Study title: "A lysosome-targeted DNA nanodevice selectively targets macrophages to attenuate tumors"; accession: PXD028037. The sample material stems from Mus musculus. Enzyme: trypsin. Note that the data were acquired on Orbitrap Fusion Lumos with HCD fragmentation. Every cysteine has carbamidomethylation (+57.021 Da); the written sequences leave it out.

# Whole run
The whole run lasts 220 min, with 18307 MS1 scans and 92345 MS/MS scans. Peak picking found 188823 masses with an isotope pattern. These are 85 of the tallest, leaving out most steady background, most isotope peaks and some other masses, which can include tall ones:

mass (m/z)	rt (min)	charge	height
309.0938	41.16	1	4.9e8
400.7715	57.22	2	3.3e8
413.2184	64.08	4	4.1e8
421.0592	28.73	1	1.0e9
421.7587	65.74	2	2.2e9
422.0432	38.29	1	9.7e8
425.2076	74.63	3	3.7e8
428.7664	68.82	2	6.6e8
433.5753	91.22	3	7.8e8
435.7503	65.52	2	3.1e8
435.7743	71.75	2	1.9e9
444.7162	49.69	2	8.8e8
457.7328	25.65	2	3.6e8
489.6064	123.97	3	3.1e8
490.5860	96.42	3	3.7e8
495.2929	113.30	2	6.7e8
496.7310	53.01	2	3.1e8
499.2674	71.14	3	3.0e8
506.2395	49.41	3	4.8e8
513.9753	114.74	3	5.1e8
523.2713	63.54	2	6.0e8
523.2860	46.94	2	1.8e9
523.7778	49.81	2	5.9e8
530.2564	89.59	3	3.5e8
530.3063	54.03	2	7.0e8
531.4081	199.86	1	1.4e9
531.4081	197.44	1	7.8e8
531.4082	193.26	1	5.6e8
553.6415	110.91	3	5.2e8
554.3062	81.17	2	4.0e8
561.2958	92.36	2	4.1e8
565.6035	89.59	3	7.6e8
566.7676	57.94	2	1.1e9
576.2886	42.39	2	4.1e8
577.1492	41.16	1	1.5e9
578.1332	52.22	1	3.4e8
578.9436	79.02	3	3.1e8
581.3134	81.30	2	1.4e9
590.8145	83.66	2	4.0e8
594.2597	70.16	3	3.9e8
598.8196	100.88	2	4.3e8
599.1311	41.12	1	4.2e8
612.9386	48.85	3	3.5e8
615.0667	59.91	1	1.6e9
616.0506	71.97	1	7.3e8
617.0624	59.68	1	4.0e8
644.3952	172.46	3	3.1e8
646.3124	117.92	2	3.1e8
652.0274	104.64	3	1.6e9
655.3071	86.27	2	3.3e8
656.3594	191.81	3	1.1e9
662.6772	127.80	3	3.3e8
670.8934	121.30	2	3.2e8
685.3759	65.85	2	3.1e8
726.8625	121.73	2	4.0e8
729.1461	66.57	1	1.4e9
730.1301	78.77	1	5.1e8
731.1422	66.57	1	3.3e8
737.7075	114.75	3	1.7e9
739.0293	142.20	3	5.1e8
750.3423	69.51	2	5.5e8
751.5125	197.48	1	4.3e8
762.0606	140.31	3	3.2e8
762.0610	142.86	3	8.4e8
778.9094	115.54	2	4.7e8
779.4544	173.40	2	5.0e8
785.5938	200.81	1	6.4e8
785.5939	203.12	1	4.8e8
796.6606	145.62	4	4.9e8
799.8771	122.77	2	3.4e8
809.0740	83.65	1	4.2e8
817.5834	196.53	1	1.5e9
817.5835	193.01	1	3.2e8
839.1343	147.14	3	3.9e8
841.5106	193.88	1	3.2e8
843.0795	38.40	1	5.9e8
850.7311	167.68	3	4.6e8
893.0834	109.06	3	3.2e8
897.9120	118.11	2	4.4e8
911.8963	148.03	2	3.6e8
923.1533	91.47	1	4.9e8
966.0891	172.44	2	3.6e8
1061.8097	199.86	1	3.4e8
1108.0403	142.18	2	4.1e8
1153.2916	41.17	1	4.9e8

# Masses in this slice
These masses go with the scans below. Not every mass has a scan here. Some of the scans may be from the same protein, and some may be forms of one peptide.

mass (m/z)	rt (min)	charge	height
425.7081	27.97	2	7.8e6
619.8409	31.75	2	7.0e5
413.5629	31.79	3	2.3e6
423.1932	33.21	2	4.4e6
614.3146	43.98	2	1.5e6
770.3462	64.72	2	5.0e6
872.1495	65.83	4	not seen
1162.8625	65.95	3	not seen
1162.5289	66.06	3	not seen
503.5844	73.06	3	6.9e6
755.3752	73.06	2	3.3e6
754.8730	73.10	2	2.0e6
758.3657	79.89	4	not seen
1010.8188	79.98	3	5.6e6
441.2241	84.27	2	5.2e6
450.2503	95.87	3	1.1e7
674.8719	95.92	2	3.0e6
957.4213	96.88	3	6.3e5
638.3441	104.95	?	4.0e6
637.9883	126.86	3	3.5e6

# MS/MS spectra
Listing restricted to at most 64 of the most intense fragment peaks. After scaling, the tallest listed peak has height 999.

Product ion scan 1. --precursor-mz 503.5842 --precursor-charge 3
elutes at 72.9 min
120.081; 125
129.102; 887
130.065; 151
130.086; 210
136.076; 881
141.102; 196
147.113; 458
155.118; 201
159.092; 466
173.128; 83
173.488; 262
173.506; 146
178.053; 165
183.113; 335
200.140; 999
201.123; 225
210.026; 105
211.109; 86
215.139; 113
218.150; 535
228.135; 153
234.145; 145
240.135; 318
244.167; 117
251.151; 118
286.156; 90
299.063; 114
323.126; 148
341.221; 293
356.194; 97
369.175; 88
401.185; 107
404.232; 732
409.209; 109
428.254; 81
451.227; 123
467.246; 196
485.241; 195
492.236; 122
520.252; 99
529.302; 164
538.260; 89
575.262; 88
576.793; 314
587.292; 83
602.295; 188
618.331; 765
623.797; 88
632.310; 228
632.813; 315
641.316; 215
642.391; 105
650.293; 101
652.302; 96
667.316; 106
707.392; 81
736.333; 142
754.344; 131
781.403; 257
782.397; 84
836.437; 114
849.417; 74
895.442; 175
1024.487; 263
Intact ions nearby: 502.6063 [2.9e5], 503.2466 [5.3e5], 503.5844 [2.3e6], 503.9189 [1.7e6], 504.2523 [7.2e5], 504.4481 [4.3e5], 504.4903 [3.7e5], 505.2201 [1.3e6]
Assignments: y1-H2O (129.102), y1-NH3 (130.086), Y immonium (136.076), y1 (147.113), W immonium (159.092), a2 (200.140), y2-NH3 (201.123), b2-NH3 (211.109), y2 (218.150), b2 (228.135), VW internal (286.156), DVW internal (401.185), y3 (404.232), y9++ (576.793), y5 (618.331), y10-H2O++ (632.310), y10-NH3++ (632.813), y10++ (641.316), y6 (781.403), y7 (895.442), y8 (1024.487)
Candidate: NLEKENYDVWAK [confident]
Source protein: Rho GTPase-activating protein 25 (Arhgap25, Q8BYW1)

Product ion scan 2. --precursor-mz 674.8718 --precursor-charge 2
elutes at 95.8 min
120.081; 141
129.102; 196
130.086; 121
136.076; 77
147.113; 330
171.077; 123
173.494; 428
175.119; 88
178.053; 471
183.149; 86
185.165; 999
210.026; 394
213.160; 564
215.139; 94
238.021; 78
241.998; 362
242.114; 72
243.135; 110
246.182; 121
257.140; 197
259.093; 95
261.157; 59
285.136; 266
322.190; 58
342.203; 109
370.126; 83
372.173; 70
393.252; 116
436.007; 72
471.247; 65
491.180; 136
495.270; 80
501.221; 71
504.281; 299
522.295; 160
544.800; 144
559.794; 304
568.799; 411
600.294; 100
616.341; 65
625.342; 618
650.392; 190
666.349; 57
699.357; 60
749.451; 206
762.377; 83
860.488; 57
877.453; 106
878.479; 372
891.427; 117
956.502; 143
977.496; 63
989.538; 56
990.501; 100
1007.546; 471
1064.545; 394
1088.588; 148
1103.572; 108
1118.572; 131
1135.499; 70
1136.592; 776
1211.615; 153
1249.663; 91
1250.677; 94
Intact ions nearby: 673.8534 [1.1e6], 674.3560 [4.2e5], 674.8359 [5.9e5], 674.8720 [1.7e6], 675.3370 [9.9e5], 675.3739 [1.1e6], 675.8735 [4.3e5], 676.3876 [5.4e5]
Assignments: F immonium (120.081), y1-H2O (129.102), y1-NH3 (130.086), y1 (147.113), a2 (185.165), b2 (213.160), LE-CO internal (215.139), LE internal (243.135), y2 (246.182), EE internal (259.093), b3 (342.203), y3 (393.252), b4 (471.247), y8-H2O++ (495.270), LEEE internal (501.221), y8++ (504.281), y4 (522.295), y9-H2O++ (559.794), y9++ (568.799), b5 (600.294), y10-H2O++ (616.341), y10++ (625.342), y5 (650.392), precursor-NH3++ (666.349), b6 (699.357), y6 (749.451), y7-H2O (860.488), b8 (956.502), y8-H2O (989.538), y8-NH3 (990.501), y8 (1007.546), b9 (1103.572), y9-H2O (1118.572), y9 (1136.592), y10 (1249.663), y10 iso1 (1250.677)
Candidate: VLEEEVKEFVK [confident]
Source protein: Rho GTPase-activating protein 25 (Arhgap25, Q8BYW1)

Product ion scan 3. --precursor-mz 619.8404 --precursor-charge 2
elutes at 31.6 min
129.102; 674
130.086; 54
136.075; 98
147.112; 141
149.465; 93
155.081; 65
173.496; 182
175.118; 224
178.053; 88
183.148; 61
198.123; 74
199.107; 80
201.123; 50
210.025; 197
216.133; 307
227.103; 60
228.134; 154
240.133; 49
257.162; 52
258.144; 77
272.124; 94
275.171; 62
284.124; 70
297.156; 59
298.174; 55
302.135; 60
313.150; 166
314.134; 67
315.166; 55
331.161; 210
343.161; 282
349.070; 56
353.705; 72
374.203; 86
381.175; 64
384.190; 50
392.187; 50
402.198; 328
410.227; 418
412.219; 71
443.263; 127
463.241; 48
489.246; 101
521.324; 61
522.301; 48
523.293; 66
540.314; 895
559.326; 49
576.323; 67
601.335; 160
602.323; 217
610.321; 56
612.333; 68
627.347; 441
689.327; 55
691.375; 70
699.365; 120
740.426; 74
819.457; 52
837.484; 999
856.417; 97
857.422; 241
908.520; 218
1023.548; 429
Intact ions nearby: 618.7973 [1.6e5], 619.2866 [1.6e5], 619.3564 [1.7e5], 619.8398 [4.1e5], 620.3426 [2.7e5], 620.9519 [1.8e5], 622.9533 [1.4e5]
Assignments: y1-H2O (129.102), y1-NH3 (130.086), y1 (147.112), b2-H2O (198.123), b2-NH3 (199.107), IS internal (201.123), b2 (216.133), y2-H2O (257.162), y2-NH3 (258.144), y2 (275.171), DAP internal (284.124), PAQ internal (297.156), PIS internal (298.174), b3-H2O (313.150), b3-NH3 (314.134), KDA internal (315.166), b3 (331.161), a4 (374.203), b4-H2O (384.190), b4 (402.198), KDAP internal (412.219), y4 (443.263), y5-NH3 (523.293), y5 (540.314), y11++ (576.323), y6-NH3 (610.321), b6 (612.333), y6 (627.347), b7 (699.365), y7 (740.426), y8 (837.484), y9 (908.520), y10 (1023.548)
Candidate: SKDAPISPPAQK [confident]
Source protein: Rho GTPase-activating protein 25 (Arhgap25, Q8BYW1)

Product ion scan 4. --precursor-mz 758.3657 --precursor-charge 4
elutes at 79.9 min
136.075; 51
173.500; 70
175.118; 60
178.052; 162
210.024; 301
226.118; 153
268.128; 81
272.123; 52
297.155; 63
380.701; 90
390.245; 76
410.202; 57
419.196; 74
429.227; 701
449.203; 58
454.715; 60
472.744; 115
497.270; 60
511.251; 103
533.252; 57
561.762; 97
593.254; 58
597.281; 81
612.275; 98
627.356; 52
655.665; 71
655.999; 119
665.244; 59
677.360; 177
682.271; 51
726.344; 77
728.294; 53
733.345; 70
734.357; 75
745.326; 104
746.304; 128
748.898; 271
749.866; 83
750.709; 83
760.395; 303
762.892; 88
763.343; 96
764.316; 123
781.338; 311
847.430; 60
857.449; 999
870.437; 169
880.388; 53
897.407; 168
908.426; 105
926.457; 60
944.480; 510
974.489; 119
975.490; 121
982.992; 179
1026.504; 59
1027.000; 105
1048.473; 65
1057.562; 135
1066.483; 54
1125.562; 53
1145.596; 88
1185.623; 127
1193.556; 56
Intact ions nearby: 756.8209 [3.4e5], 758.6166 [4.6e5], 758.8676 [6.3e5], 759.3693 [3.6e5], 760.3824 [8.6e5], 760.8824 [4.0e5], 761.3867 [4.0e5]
Assignments: Y immonium (136.075), y1 (175.118), PQ internal (226.118), b3-H2O (272.123), PAGA internal (297.155), y7++ (380.701), y3 (390.245), y8++ (429.227), y9++ (472.744), PAGALS internal (497.270), PTSPQ internal (511.251), PQSQGN internal (612.275), y20+++ (655.665), y20+++ iso1 (655.999), b6-NH3 (665.244), y14++ (677.360), b6 (682.271), y23+++ (750.709), y7 (760.395), y16++ (762.892), b7-NH3 (764.316), b7 (781.338), y8 (857.449), y18++ (870.437), y9 (944.480), y20-NH3++ (974.489), y20++ (982.992), y21++ (1026.504), y21++ iso1 (1027.000), y10 (1057.562), y23++ (1125.562), y12 (1185.623)
Candidate: TSTYDNVPTSPQSQGNPAGALSPPASDSKR [fairly confident]
Source protein: Rho GTPase-activating protein 25 (Arhgap25, Q8BYW1)

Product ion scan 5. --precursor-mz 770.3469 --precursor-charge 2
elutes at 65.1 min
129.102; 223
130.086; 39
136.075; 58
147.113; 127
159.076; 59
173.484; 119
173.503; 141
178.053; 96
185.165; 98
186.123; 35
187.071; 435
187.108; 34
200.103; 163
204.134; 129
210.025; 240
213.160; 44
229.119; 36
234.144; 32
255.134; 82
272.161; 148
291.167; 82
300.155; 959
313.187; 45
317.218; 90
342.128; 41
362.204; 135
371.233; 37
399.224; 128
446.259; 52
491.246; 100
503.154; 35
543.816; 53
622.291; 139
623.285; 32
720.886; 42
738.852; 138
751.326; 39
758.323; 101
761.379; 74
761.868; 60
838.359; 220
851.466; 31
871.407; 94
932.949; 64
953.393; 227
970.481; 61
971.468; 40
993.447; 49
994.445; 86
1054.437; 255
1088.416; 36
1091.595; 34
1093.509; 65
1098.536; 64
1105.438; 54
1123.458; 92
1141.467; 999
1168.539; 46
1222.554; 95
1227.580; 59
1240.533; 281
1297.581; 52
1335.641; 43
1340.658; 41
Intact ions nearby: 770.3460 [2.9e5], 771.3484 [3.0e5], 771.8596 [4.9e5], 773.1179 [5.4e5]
Assignments: y1-H2O (129.102), y1-NH3 (130.086), y1 (147.113), a2 (159.076), LV-CO internal (185.165), b2 (187.071), VS internal (187.108), LV internal (213.160), y2 (234.144), a3 (272.161), y3 (291.167), b3 (300.155), y4 (362.204), b4 (399.224), y5 (491.246), y6 (622.291), y7 (751.326), y8 (838.359), y9 (953.393), y10 (1054.437), y11-H2O (1123.458), y11 (1141.467), y12 (1240.533)
Candidate: DALVSTDSEMEAGSK [confident]
Source protein: Rho GTPase-activating protein 25 (Arhgap25, Q8BYW1)

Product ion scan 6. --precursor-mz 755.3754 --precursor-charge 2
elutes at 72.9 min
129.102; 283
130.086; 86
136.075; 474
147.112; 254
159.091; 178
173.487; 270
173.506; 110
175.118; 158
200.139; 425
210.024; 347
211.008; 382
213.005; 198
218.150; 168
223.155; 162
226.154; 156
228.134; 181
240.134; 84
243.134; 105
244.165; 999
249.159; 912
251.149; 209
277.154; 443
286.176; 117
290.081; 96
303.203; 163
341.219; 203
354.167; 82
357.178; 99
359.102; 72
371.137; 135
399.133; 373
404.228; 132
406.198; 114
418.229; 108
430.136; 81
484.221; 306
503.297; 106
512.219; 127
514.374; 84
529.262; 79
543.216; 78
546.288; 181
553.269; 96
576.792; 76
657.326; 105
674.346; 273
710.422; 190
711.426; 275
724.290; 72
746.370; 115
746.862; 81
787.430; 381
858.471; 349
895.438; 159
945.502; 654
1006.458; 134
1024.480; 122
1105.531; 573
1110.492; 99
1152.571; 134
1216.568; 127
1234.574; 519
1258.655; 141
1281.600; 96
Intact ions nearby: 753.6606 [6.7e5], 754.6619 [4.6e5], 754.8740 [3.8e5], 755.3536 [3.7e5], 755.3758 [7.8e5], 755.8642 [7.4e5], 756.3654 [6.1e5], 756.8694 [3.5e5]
Assignments: y1-H2O (129.102), y1-NH3 (130.086), Y immonium (136.075), y1 (147.112), W immonium (159.091), a2 (200.139), y2 (218.150), b2 (228.134), b3 (357.178), y3 (404.228), y4 (503.297), b9++ (553.269), y9++ (576.792), precursor-NH3++ (746.370), y7 (895.438), b8 (1006.458), y8 (1024.480), b9 (1105.531), y9 (1152.571), y10 (1281.600)
Candidate: NLEKENYDVWAK with an M+1 precursor [confident]
Source protein: Rho GTPase-activating protein 25 (Arhgap25, Q8BYW1)

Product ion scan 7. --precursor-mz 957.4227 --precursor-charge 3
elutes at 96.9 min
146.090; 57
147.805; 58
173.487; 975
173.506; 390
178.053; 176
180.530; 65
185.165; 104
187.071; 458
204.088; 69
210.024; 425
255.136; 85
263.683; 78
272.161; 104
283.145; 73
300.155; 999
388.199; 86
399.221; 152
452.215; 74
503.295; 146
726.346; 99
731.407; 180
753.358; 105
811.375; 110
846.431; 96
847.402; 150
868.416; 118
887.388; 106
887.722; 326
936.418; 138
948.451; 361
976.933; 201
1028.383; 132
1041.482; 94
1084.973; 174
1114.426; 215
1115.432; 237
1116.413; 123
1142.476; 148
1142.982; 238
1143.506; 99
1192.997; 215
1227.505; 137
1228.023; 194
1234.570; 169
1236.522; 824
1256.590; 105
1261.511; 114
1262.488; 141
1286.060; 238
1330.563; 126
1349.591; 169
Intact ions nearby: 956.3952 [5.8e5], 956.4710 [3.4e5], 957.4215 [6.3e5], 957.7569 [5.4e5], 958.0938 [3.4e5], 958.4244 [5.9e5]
Relative to scan 5, this peptide measures about 1330.57 Da heavier. The peaks in common include that scan's b2, b3 and b4.
Assignments: b2 (187.071), a3 (272.161), b3 (300.155), b4 (399.221), y4 (503.295), y6 (731.407), y15++ (811.375), y7 (846.431), y18++ (976.933), y20++ (1084.973), y21++ (1142.476), y21++ iso1 (1142.982), y22++ (1192.997), y23-H2O++ (1227.505), b24++ (1228.023), y11 (1234.570), y23++ (1236.522), y24++ (1286.060), y12 (1349.591)
Candidate: DALVSTDSEMEAGSKN[Deamidated]SGEDDLDSLQR [confident]
Source protein: Rho GTPase-activating protein 25 (Arhgap25, Q8BYW1)

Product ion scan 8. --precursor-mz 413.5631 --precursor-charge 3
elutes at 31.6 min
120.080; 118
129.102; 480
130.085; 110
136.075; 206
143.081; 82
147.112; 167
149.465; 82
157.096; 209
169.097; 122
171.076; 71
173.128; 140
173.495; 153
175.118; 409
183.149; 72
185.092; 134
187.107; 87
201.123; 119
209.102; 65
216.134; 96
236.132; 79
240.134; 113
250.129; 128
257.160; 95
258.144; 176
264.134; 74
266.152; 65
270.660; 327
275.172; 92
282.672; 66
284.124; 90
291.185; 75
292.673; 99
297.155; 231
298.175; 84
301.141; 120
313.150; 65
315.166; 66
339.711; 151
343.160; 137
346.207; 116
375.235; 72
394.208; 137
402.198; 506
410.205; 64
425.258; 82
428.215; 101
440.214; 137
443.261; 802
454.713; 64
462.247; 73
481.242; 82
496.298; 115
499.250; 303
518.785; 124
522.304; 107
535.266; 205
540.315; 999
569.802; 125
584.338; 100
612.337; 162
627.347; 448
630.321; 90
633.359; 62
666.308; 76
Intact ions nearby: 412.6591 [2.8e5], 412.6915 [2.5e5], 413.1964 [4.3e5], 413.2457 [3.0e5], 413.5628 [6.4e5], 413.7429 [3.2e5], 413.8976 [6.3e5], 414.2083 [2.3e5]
The same neutral mass as scan 3, at another charge and at about the same time. Recurring here: scan 3's b2, b4, b6, y1, y2, y4, y5 and y6.
Assignments: y1-H2O (129.102), y1-NH3 (130.085), y1 (147.112), SP-CO internal (157.096), AP internal (169.097), IS-CO internal (173.128), SP internal (185.092), IS internal (201.123), b2 (216.134), b5++ (250.129), y2-H2O (257.160), y2-NH3 (258.144), PPA internal (266.152), y5++ (270.660), y2 (275.172), DAP internal (284.124), PAQ internal (297.155), PIS internal (298.175), b3-H2O (313.150), KDA internal (315.166), y3 (346.207), PPAQ internal (394.208), b4 (402.198), y4 (443.261), b5-H2O (481.242), b5 (499.250), y5 (540.315), a6 (584.338), b6 (612.337), y6 (627.347)
Candidate: SKDAPISPPAQK [confident]
Source protein: Rho GTPase-activating protein 25 (Arhgap25, Q8BYW1)

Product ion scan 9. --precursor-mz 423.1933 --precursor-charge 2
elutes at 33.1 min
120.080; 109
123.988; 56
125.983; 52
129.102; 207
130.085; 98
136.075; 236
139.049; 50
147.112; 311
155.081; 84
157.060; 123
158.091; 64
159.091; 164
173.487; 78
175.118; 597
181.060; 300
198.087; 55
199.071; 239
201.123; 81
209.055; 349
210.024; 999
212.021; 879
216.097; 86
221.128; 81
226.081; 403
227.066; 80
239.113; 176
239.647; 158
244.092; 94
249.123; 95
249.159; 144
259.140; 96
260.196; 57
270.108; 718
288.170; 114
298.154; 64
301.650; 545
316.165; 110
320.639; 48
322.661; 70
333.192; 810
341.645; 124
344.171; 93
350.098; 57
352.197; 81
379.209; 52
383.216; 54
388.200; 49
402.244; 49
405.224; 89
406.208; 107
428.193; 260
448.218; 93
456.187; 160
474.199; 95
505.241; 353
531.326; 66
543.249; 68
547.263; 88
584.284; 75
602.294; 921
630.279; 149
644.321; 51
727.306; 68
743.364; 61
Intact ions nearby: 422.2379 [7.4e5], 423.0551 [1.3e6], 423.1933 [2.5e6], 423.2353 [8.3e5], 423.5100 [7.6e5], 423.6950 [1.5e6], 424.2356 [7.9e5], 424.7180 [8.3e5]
Assignments: y1-H2O (129.102), y1-NH3 (130.085), y1 (147.112), W immonium (159.091), a2 (216.097), b2-H2O (226.081), b2-NH3 (227.066), b2 (244.092), PGD internal (270.108), y5++ (301.650), y2-NH3 (316.165), y2 (333.192), y3 (448.218), PGDW internal (456.187), y4 (505.241), y5-H2O (584.284), y5 (602.294)
Candidate: ENPGDWK [confident]
Source protein: Rho GTPase-activating protein 25 (Arhgap25, Q8BYW1)

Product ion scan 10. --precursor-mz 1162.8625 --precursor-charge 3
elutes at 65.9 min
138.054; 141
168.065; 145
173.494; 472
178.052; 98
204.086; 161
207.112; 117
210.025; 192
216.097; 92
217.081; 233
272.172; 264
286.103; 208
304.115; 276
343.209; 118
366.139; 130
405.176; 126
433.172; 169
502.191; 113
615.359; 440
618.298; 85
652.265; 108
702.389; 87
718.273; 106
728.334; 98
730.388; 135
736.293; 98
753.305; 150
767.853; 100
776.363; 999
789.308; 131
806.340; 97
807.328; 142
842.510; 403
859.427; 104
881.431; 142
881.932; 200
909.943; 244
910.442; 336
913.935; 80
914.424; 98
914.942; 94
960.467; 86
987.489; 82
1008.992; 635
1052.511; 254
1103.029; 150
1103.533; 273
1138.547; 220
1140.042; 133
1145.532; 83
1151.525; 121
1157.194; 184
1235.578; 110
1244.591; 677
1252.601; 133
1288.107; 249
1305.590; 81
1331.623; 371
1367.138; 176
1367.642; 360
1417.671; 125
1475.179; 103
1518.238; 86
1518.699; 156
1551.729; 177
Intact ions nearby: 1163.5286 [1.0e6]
Assignments: NT internal (216.097), b2 (217.081), y2 (272.172), b3-H2O (286.103), b3 (304.115), y3 (343.209), b4-H2O (433.172), y6 (615.359), y11-NH3++ (618.298), b6 (652.265), y7 (730.388), b7 (753.305), y14-NH3++ (767.853), y14++ (776.363), b8-H2O (806.340), y8 (859.427), y16++ (881.431), y16++ iso1 (881.932), y17++ (909.943), y17++ iso1 (910.442), y18++ (960.467), y9 (987.489), y19++ (1008.992), y20++ (1052.511), y21++ (1103.029), y21++ iso1 (1103.533), y22++ (1138.547), y11-NH3 (1235.578), y24++ (1244.591), y11 (1252.601), y25++ (1288.107), y26++ (1331.623), y27++ (1367.138), y12 (1367.642), y28++ (1417.671), y14 (1551.729)
Candidate: TDSFSNTASSPDATSPTGPLPSDQHQEDSGKAPR with an M+1 precursor [confident]
Source protein: Rho GTPase-activating protein 25 (Arhgap25, Q8BYW1)

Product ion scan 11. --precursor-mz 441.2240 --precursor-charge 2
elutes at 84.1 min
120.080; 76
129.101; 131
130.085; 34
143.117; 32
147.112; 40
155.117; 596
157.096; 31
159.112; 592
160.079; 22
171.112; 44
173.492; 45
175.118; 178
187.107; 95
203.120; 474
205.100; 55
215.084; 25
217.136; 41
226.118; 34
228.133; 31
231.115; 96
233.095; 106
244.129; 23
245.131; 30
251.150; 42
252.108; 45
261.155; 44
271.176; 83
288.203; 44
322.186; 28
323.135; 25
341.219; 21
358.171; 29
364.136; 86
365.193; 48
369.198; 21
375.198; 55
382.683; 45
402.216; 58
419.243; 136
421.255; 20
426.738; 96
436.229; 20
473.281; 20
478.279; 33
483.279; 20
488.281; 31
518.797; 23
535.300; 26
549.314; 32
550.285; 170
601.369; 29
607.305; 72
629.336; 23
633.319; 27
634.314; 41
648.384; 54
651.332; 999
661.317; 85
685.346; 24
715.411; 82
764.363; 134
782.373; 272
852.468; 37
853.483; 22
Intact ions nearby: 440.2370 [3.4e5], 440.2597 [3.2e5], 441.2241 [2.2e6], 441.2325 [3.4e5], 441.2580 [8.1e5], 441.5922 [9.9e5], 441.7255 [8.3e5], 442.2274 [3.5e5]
Assignments: y1 (175.118), a2 (203.120), MT-CO internal (205.100), MT-H2O internal (215.084), MI-CO internal (217.136), b2 (231.115), MT internal (233.095), MI internal (245.131), y2-NH3 (271.176), y2 (288.203), MTM internal (364.136), y6-H2O++ (382.683), y3-NH3 (402.216), y3 (419.243), y4 (550.285), y5-H2O (633.319), y5 (651.332), y6-H2O (764.363), y6 (782.373)
Candidate: VMTMMIR [confident]
Source protein: Rho GTPase-activating protein 25 (Arhgap25, Q8BYW1)

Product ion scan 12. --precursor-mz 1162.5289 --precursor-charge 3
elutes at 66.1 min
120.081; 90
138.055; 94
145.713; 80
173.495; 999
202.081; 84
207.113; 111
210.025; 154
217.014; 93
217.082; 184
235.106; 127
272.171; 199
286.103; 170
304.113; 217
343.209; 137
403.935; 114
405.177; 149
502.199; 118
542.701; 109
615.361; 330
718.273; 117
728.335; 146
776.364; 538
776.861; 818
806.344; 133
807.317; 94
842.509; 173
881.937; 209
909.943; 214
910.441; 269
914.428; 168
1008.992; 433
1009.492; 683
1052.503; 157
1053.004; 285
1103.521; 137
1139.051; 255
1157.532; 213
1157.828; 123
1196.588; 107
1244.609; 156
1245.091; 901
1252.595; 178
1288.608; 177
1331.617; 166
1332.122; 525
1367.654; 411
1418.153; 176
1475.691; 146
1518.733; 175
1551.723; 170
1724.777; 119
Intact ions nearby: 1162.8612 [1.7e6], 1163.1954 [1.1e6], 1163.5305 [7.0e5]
Assignments: F immonium (120.081), b2 (217.082), y2 (272.171), b3-H2O (286.103), b3 (304.113), y3 (343.209), y6 (615.361), y14++ (776.364), y14++ iso1 (776.861), b8-H2O (806.344), b8-NH3 (807.317), y17++ (909.943), y17++ iso1 (910.441), y19++ (1008.992), y19++ iso1 (1009.492), y20++ (1052.503), y20++ iso1 (1053.004), y24++ (1244.609), y11 (1252.595), y26++ (1331.617), y12 (1367.654), y14 (1551.723)
Candidate: TDSFSNTASSPDATSPTGPLPSDQHQEDSGKAPR [fairly confident]
Source protein: Rho GTPase-activating protein 25 (Arhgap25, Q8BYW1)

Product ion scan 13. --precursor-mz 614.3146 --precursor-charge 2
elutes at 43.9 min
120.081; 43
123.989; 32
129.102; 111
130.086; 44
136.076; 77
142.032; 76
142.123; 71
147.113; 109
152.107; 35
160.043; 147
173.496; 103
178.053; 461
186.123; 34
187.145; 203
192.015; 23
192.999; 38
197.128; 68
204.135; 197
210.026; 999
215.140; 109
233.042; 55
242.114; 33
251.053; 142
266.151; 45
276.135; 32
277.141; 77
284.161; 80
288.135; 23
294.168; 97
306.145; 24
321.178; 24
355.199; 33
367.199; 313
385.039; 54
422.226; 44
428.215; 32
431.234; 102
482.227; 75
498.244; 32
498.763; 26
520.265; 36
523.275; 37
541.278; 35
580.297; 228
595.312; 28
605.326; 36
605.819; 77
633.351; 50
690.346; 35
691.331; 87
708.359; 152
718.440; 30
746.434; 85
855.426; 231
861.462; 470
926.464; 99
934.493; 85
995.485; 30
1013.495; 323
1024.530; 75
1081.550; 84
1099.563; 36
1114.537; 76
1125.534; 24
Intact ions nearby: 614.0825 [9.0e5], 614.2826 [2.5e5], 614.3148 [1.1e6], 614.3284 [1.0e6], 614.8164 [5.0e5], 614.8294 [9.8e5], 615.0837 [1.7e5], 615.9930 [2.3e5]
Assignments: F immonium (120.081), y1-H2O (129.102), y1-NH3 (130.086), y1 (147.113), a2 (187.145), b2-H2O (197.128), b2 (215.140), b3-H2O (284.161), SAF-H2O internal (288.135), SAF internal (306.145), y3 (321.178), b4-H2O (355.199), y4 (422.226), y8++ (428.215), y10-H2O++ (498.244), y5 (523.275), y6 (580.297), y7-H2O (690.346), y7-NH3 (691.331), y7 (708.359), y8 (855.426), y9 (926.464), y10-H2O (995.485), y10 (1013.495), y11 (1114.537)
Candidate: LTSAFQGTTSSK [confident]
Source protein: Rho GTPase-activating protein 25 (Arhgap25, Q8BYW1)

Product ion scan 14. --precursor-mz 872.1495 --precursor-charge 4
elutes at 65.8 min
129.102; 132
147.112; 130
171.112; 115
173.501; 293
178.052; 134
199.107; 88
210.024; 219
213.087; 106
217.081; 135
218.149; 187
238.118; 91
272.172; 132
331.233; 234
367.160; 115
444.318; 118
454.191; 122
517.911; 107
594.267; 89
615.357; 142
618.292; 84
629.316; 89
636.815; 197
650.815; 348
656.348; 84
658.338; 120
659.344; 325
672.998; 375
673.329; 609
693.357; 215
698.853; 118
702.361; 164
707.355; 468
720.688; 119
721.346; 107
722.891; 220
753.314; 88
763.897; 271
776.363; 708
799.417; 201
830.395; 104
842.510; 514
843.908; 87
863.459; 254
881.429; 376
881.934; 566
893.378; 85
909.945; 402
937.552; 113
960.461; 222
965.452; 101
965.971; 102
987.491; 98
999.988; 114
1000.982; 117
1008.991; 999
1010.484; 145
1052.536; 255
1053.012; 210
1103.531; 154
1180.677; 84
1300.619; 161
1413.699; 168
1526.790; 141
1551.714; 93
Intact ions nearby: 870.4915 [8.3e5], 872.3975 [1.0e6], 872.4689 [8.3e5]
Same neutral mass as scan 12, in a different charge state and at about the same time. Shared peaks include that scan's b2, y2, y6, y14, y14++, y17++ and y19++.
Assignments: b2 (217.081), y2 (272.172), y14+++ (517.911), y6 (615.357), y11-NH3++ (618.292), y19+++ (672.998), y19+++ iso1 (673.329), b7 (753.314), y14++ (776.363), y16++ (881.429), y16++ iso1 (881.934), y17++ (909.945), y18++ (960.461), y9 (987.491), y19-H2O++ (999.988), y19++ (1008.991), y14 (1551.714)
Candidate: TDSFSNTASSPDATSPTGPLPSDQHQEDSGKAPR [fairly confident]
Source protein: Rho GTPase-activating protein 25 (Arhgap25, Q8BYW1)
Likely also present: LGETYKDHENIIIAK, charge 2, m/z 872.47; its peaks: y1 (147.112), b2 (171.112), y2 (218.149), y3 (331.233), y4 (444.318), y8 (937.552), y10 (1180.677), b11 (1300.619), b12 (1413.699), b13 (1526.790)

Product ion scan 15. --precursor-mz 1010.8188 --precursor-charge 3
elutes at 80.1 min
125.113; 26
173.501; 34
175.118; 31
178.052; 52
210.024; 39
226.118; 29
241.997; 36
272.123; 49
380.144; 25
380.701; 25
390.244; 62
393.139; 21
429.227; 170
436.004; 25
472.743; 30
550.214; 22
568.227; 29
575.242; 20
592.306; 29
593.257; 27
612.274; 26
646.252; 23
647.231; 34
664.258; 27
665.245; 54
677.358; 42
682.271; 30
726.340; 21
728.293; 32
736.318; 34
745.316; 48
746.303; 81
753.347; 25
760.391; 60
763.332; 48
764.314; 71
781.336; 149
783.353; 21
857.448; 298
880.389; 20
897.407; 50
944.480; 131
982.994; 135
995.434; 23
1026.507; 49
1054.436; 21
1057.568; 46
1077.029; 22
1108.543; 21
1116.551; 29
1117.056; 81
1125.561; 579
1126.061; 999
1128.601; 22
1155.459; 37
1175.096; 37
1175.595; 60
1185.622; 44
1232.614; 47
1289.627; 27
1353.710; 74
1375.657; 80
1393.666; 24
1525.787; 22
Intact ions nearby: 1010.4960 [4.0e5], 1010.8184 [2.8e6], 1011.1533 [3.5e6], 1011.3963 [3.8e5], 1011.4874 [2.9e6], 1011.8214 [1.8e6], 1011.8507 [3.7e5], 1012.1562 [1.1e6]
Same neutral mass as scan 4, at another charge and at about the same time. Shared peaks include scan 4's y9, y9++, y10, y12, y14++, y20++, y21++ and y23++.
Assignments: y1 (175.118), PQ internal (226.118), b3-H2O (272.123), TYD internal (380.144), y7++ (380.701), y3 (390.244), YDN internal (393.139), y8++ (429.227), y9++ (472.743), b5-H2O (550.214), b5 (568.227), y5 (592.306), PQSQGN internal (612.274), b6-H2O (664.258), b6-NH3 (665.245), y14++ (677.358), b6 (682.271), a7 (753.347), y7 (760.391), b7-H2O (763.332), b7-NH3 (764.314), b7 (781.336), y8 (857.448), y9 (944.480), y20++ (982.994), y21++ (1026.507), y10 (1057.568), y22++ (1077.029), y23-H2O++ (1116.551), y23-NH3++ (1117.056), y23++ (1125.561), y23++ iso1 (1126.061), y11 (1128.601), y24++ (1175.096), y24++ iso1 (1175.595), y12 (1185.622), y26++ (1289.627), y14 (1353.710)
Candidate: TSTYDNVPTSPQSQGNPAGALSPPASDSKR [confident]
Source protein: Rho GTPase-activating protein 25 (Arhgap25, Q8BYW1)

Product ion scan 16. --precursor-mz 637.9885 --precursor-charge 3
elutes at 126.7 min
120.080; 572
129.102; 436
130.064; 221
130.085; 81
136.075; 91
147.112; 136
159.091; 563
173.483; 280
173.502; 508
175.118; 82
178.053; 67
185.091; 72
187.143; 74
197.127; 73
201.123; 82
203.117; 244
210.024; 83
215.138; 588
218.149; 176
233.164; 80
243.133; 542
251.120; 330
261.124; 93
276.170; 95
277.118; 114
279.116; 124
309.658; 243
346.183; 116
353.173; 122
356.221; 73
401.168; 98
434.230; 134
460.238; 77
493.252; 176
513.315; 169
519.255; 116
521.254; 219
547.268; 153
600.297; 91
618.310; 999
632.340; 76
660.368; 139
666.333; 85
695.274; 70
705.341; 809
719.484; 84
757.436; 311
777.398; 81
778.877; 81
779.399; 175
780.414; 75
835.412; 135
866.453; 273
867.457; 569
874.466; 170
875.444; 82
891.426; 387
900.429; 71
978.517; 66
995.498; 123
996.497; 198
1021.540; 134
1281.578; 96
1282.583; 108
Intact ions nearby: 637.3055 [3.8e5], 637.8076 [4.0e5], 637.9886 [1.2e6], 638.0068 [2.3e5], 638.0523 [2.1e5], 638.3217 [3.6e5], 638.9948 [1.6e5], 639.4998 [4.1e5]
Assignments: F immonium (120.080), y1-H2O (129.102), y1-NH3 (130.085), y1 (147.112), W immonium (159.091), SP internal (185.091), y2-NH3 (201.123), a2 (215.138), y2 (218.149), b2 (243.133), FK internal (276.170), EF internal (277.118), y6++ (309.658), y7++ (353.173), b3 (356.221), PSSE internal (401.168), y4 (434.230), FKNE internal (519.255), y5 (521.254), y6-H2O (600.297), y6 (618.310), y7 (705.341), y13++ (778.877), y14++ (835.412), b7 (874.466), y8 (891.426), b8 (1021.540), y11 (1281.578), y11 iso1 (1282.583)
Candidate: LEIFKNEFWSPSSEAK [confident]
Source protein: Rho GTPase-activating protein 25 (Arhgap25, Q8BYW1)

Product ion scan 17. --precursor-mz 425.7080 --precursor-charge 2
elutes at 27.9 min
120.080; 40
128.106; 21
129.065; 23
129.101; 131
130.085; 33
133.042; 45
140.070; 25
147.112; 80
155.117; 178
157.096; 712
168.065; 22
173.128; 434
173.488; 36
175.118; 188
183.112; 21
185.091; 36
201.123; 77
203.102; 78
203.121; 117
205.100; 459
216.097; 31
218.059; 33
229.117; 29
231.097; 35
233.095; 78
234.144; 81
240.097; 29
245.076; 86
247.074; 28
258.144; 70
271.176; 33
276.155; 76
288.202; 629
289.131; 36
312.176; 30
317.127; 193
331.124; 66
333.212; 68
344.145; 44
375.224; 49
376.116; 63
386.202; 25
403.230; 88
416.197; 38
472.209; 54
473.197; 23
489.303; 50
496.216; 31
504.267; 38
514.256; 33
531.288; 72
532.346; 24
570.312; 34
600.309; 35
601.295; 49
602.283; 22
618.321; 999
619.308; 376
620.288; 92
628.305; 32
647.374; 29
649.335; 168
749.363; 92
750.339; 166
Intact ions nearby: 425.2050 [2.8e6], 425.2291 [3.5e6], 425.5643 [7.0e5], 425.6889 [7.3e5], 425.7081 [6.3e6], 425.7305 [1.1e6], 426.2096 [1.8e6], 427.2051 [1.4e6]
Assignments: y1 (175.118), a2 (205.100), b2 (233.095), y2-NH3 (271.176), y2 (288.202), SQD internal (331.124), y3-NH3 (386.202), y3 (403.230), y4-NH3 (514.256), y4 (531.288), y5-H2O (600.309), y5-NH3 (601.295), y5 (618.321), y6 (749.363)
Candidate: TMSQDLR [confident]
Source protein: Rho GTPase-activating protein 25 (Arhgap25, Q8BYW1)

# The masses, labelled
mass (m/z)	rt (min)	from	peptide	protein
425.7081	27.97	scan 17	TMSQDLR	Arhgap25
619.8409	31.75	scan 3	SKDAPISPPAQK	Arhgap25
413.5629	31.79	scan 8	SKDAPISPPAQK	Arhgap25
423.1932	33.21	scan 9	ENPGDWK	Arhgap25
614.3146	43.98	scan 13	LTSAFQGTTSSK	Arhgap25
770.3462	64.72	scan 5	DALVSTDSEMEAGSK	Arhgap25
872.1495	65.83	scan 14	TDSFSNTASSPDATSPTGPLPSDQHQEDSGKAPR	Arhgap25
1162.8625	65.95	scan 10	TDSFSNTASSPDATSPTGPLPSDQHQEDSGKAPR with an M+1 precursor	Arhgap25
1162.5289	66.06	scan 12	TDSFSNTASSPDATSPTGPLPSDQHQEDSGKAPR	Arhgap25
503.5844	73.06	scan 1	NLEKENYDVWAK	Arhgap25
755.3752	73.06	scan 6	NLEKENYDVWAK with an M+1 precursor	Arhgap25
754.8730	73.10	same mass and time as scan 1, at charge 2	NLEKENYDVWAK	Arhgap25
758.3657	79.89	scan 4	TSTYDNVPTSPQSQGNPAGALSPPASDSKR	Arhgap25
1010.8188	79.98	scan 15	TSTYDNVPTSPQSQGNPAGALSPPASDSKR	Arhgap25
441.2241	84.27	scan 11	VMTMMIR	Arhgap25
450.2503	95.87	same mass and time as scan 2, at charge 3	VLEEEVKEFVK	Arhgap25
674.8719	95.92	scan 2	VLEEEVKEFVK	Arhgap25
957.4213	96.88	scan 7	DALVSTDSEMEAGSKN[Deamidated]SGEDDLDSLQR	Arhgap25
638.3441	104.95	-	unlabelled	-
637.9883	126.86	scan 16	LEIFKNEFWSPSSEAK	Arhgap25

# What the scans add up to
- Scans 1, 2, 3, 4, 5, 6, 7, 8, 9, 10, 11, 12, 13, 14, 15, 16 and 17: 12 peptides of Rho GTPase-activating protein 25 (Arhgap25, Q8BYW1). These scans cover residues 342-348, 357-368, 394-434, 451-478, 486-492, 500-556, 578-589 and 627-637 of its 648 residues.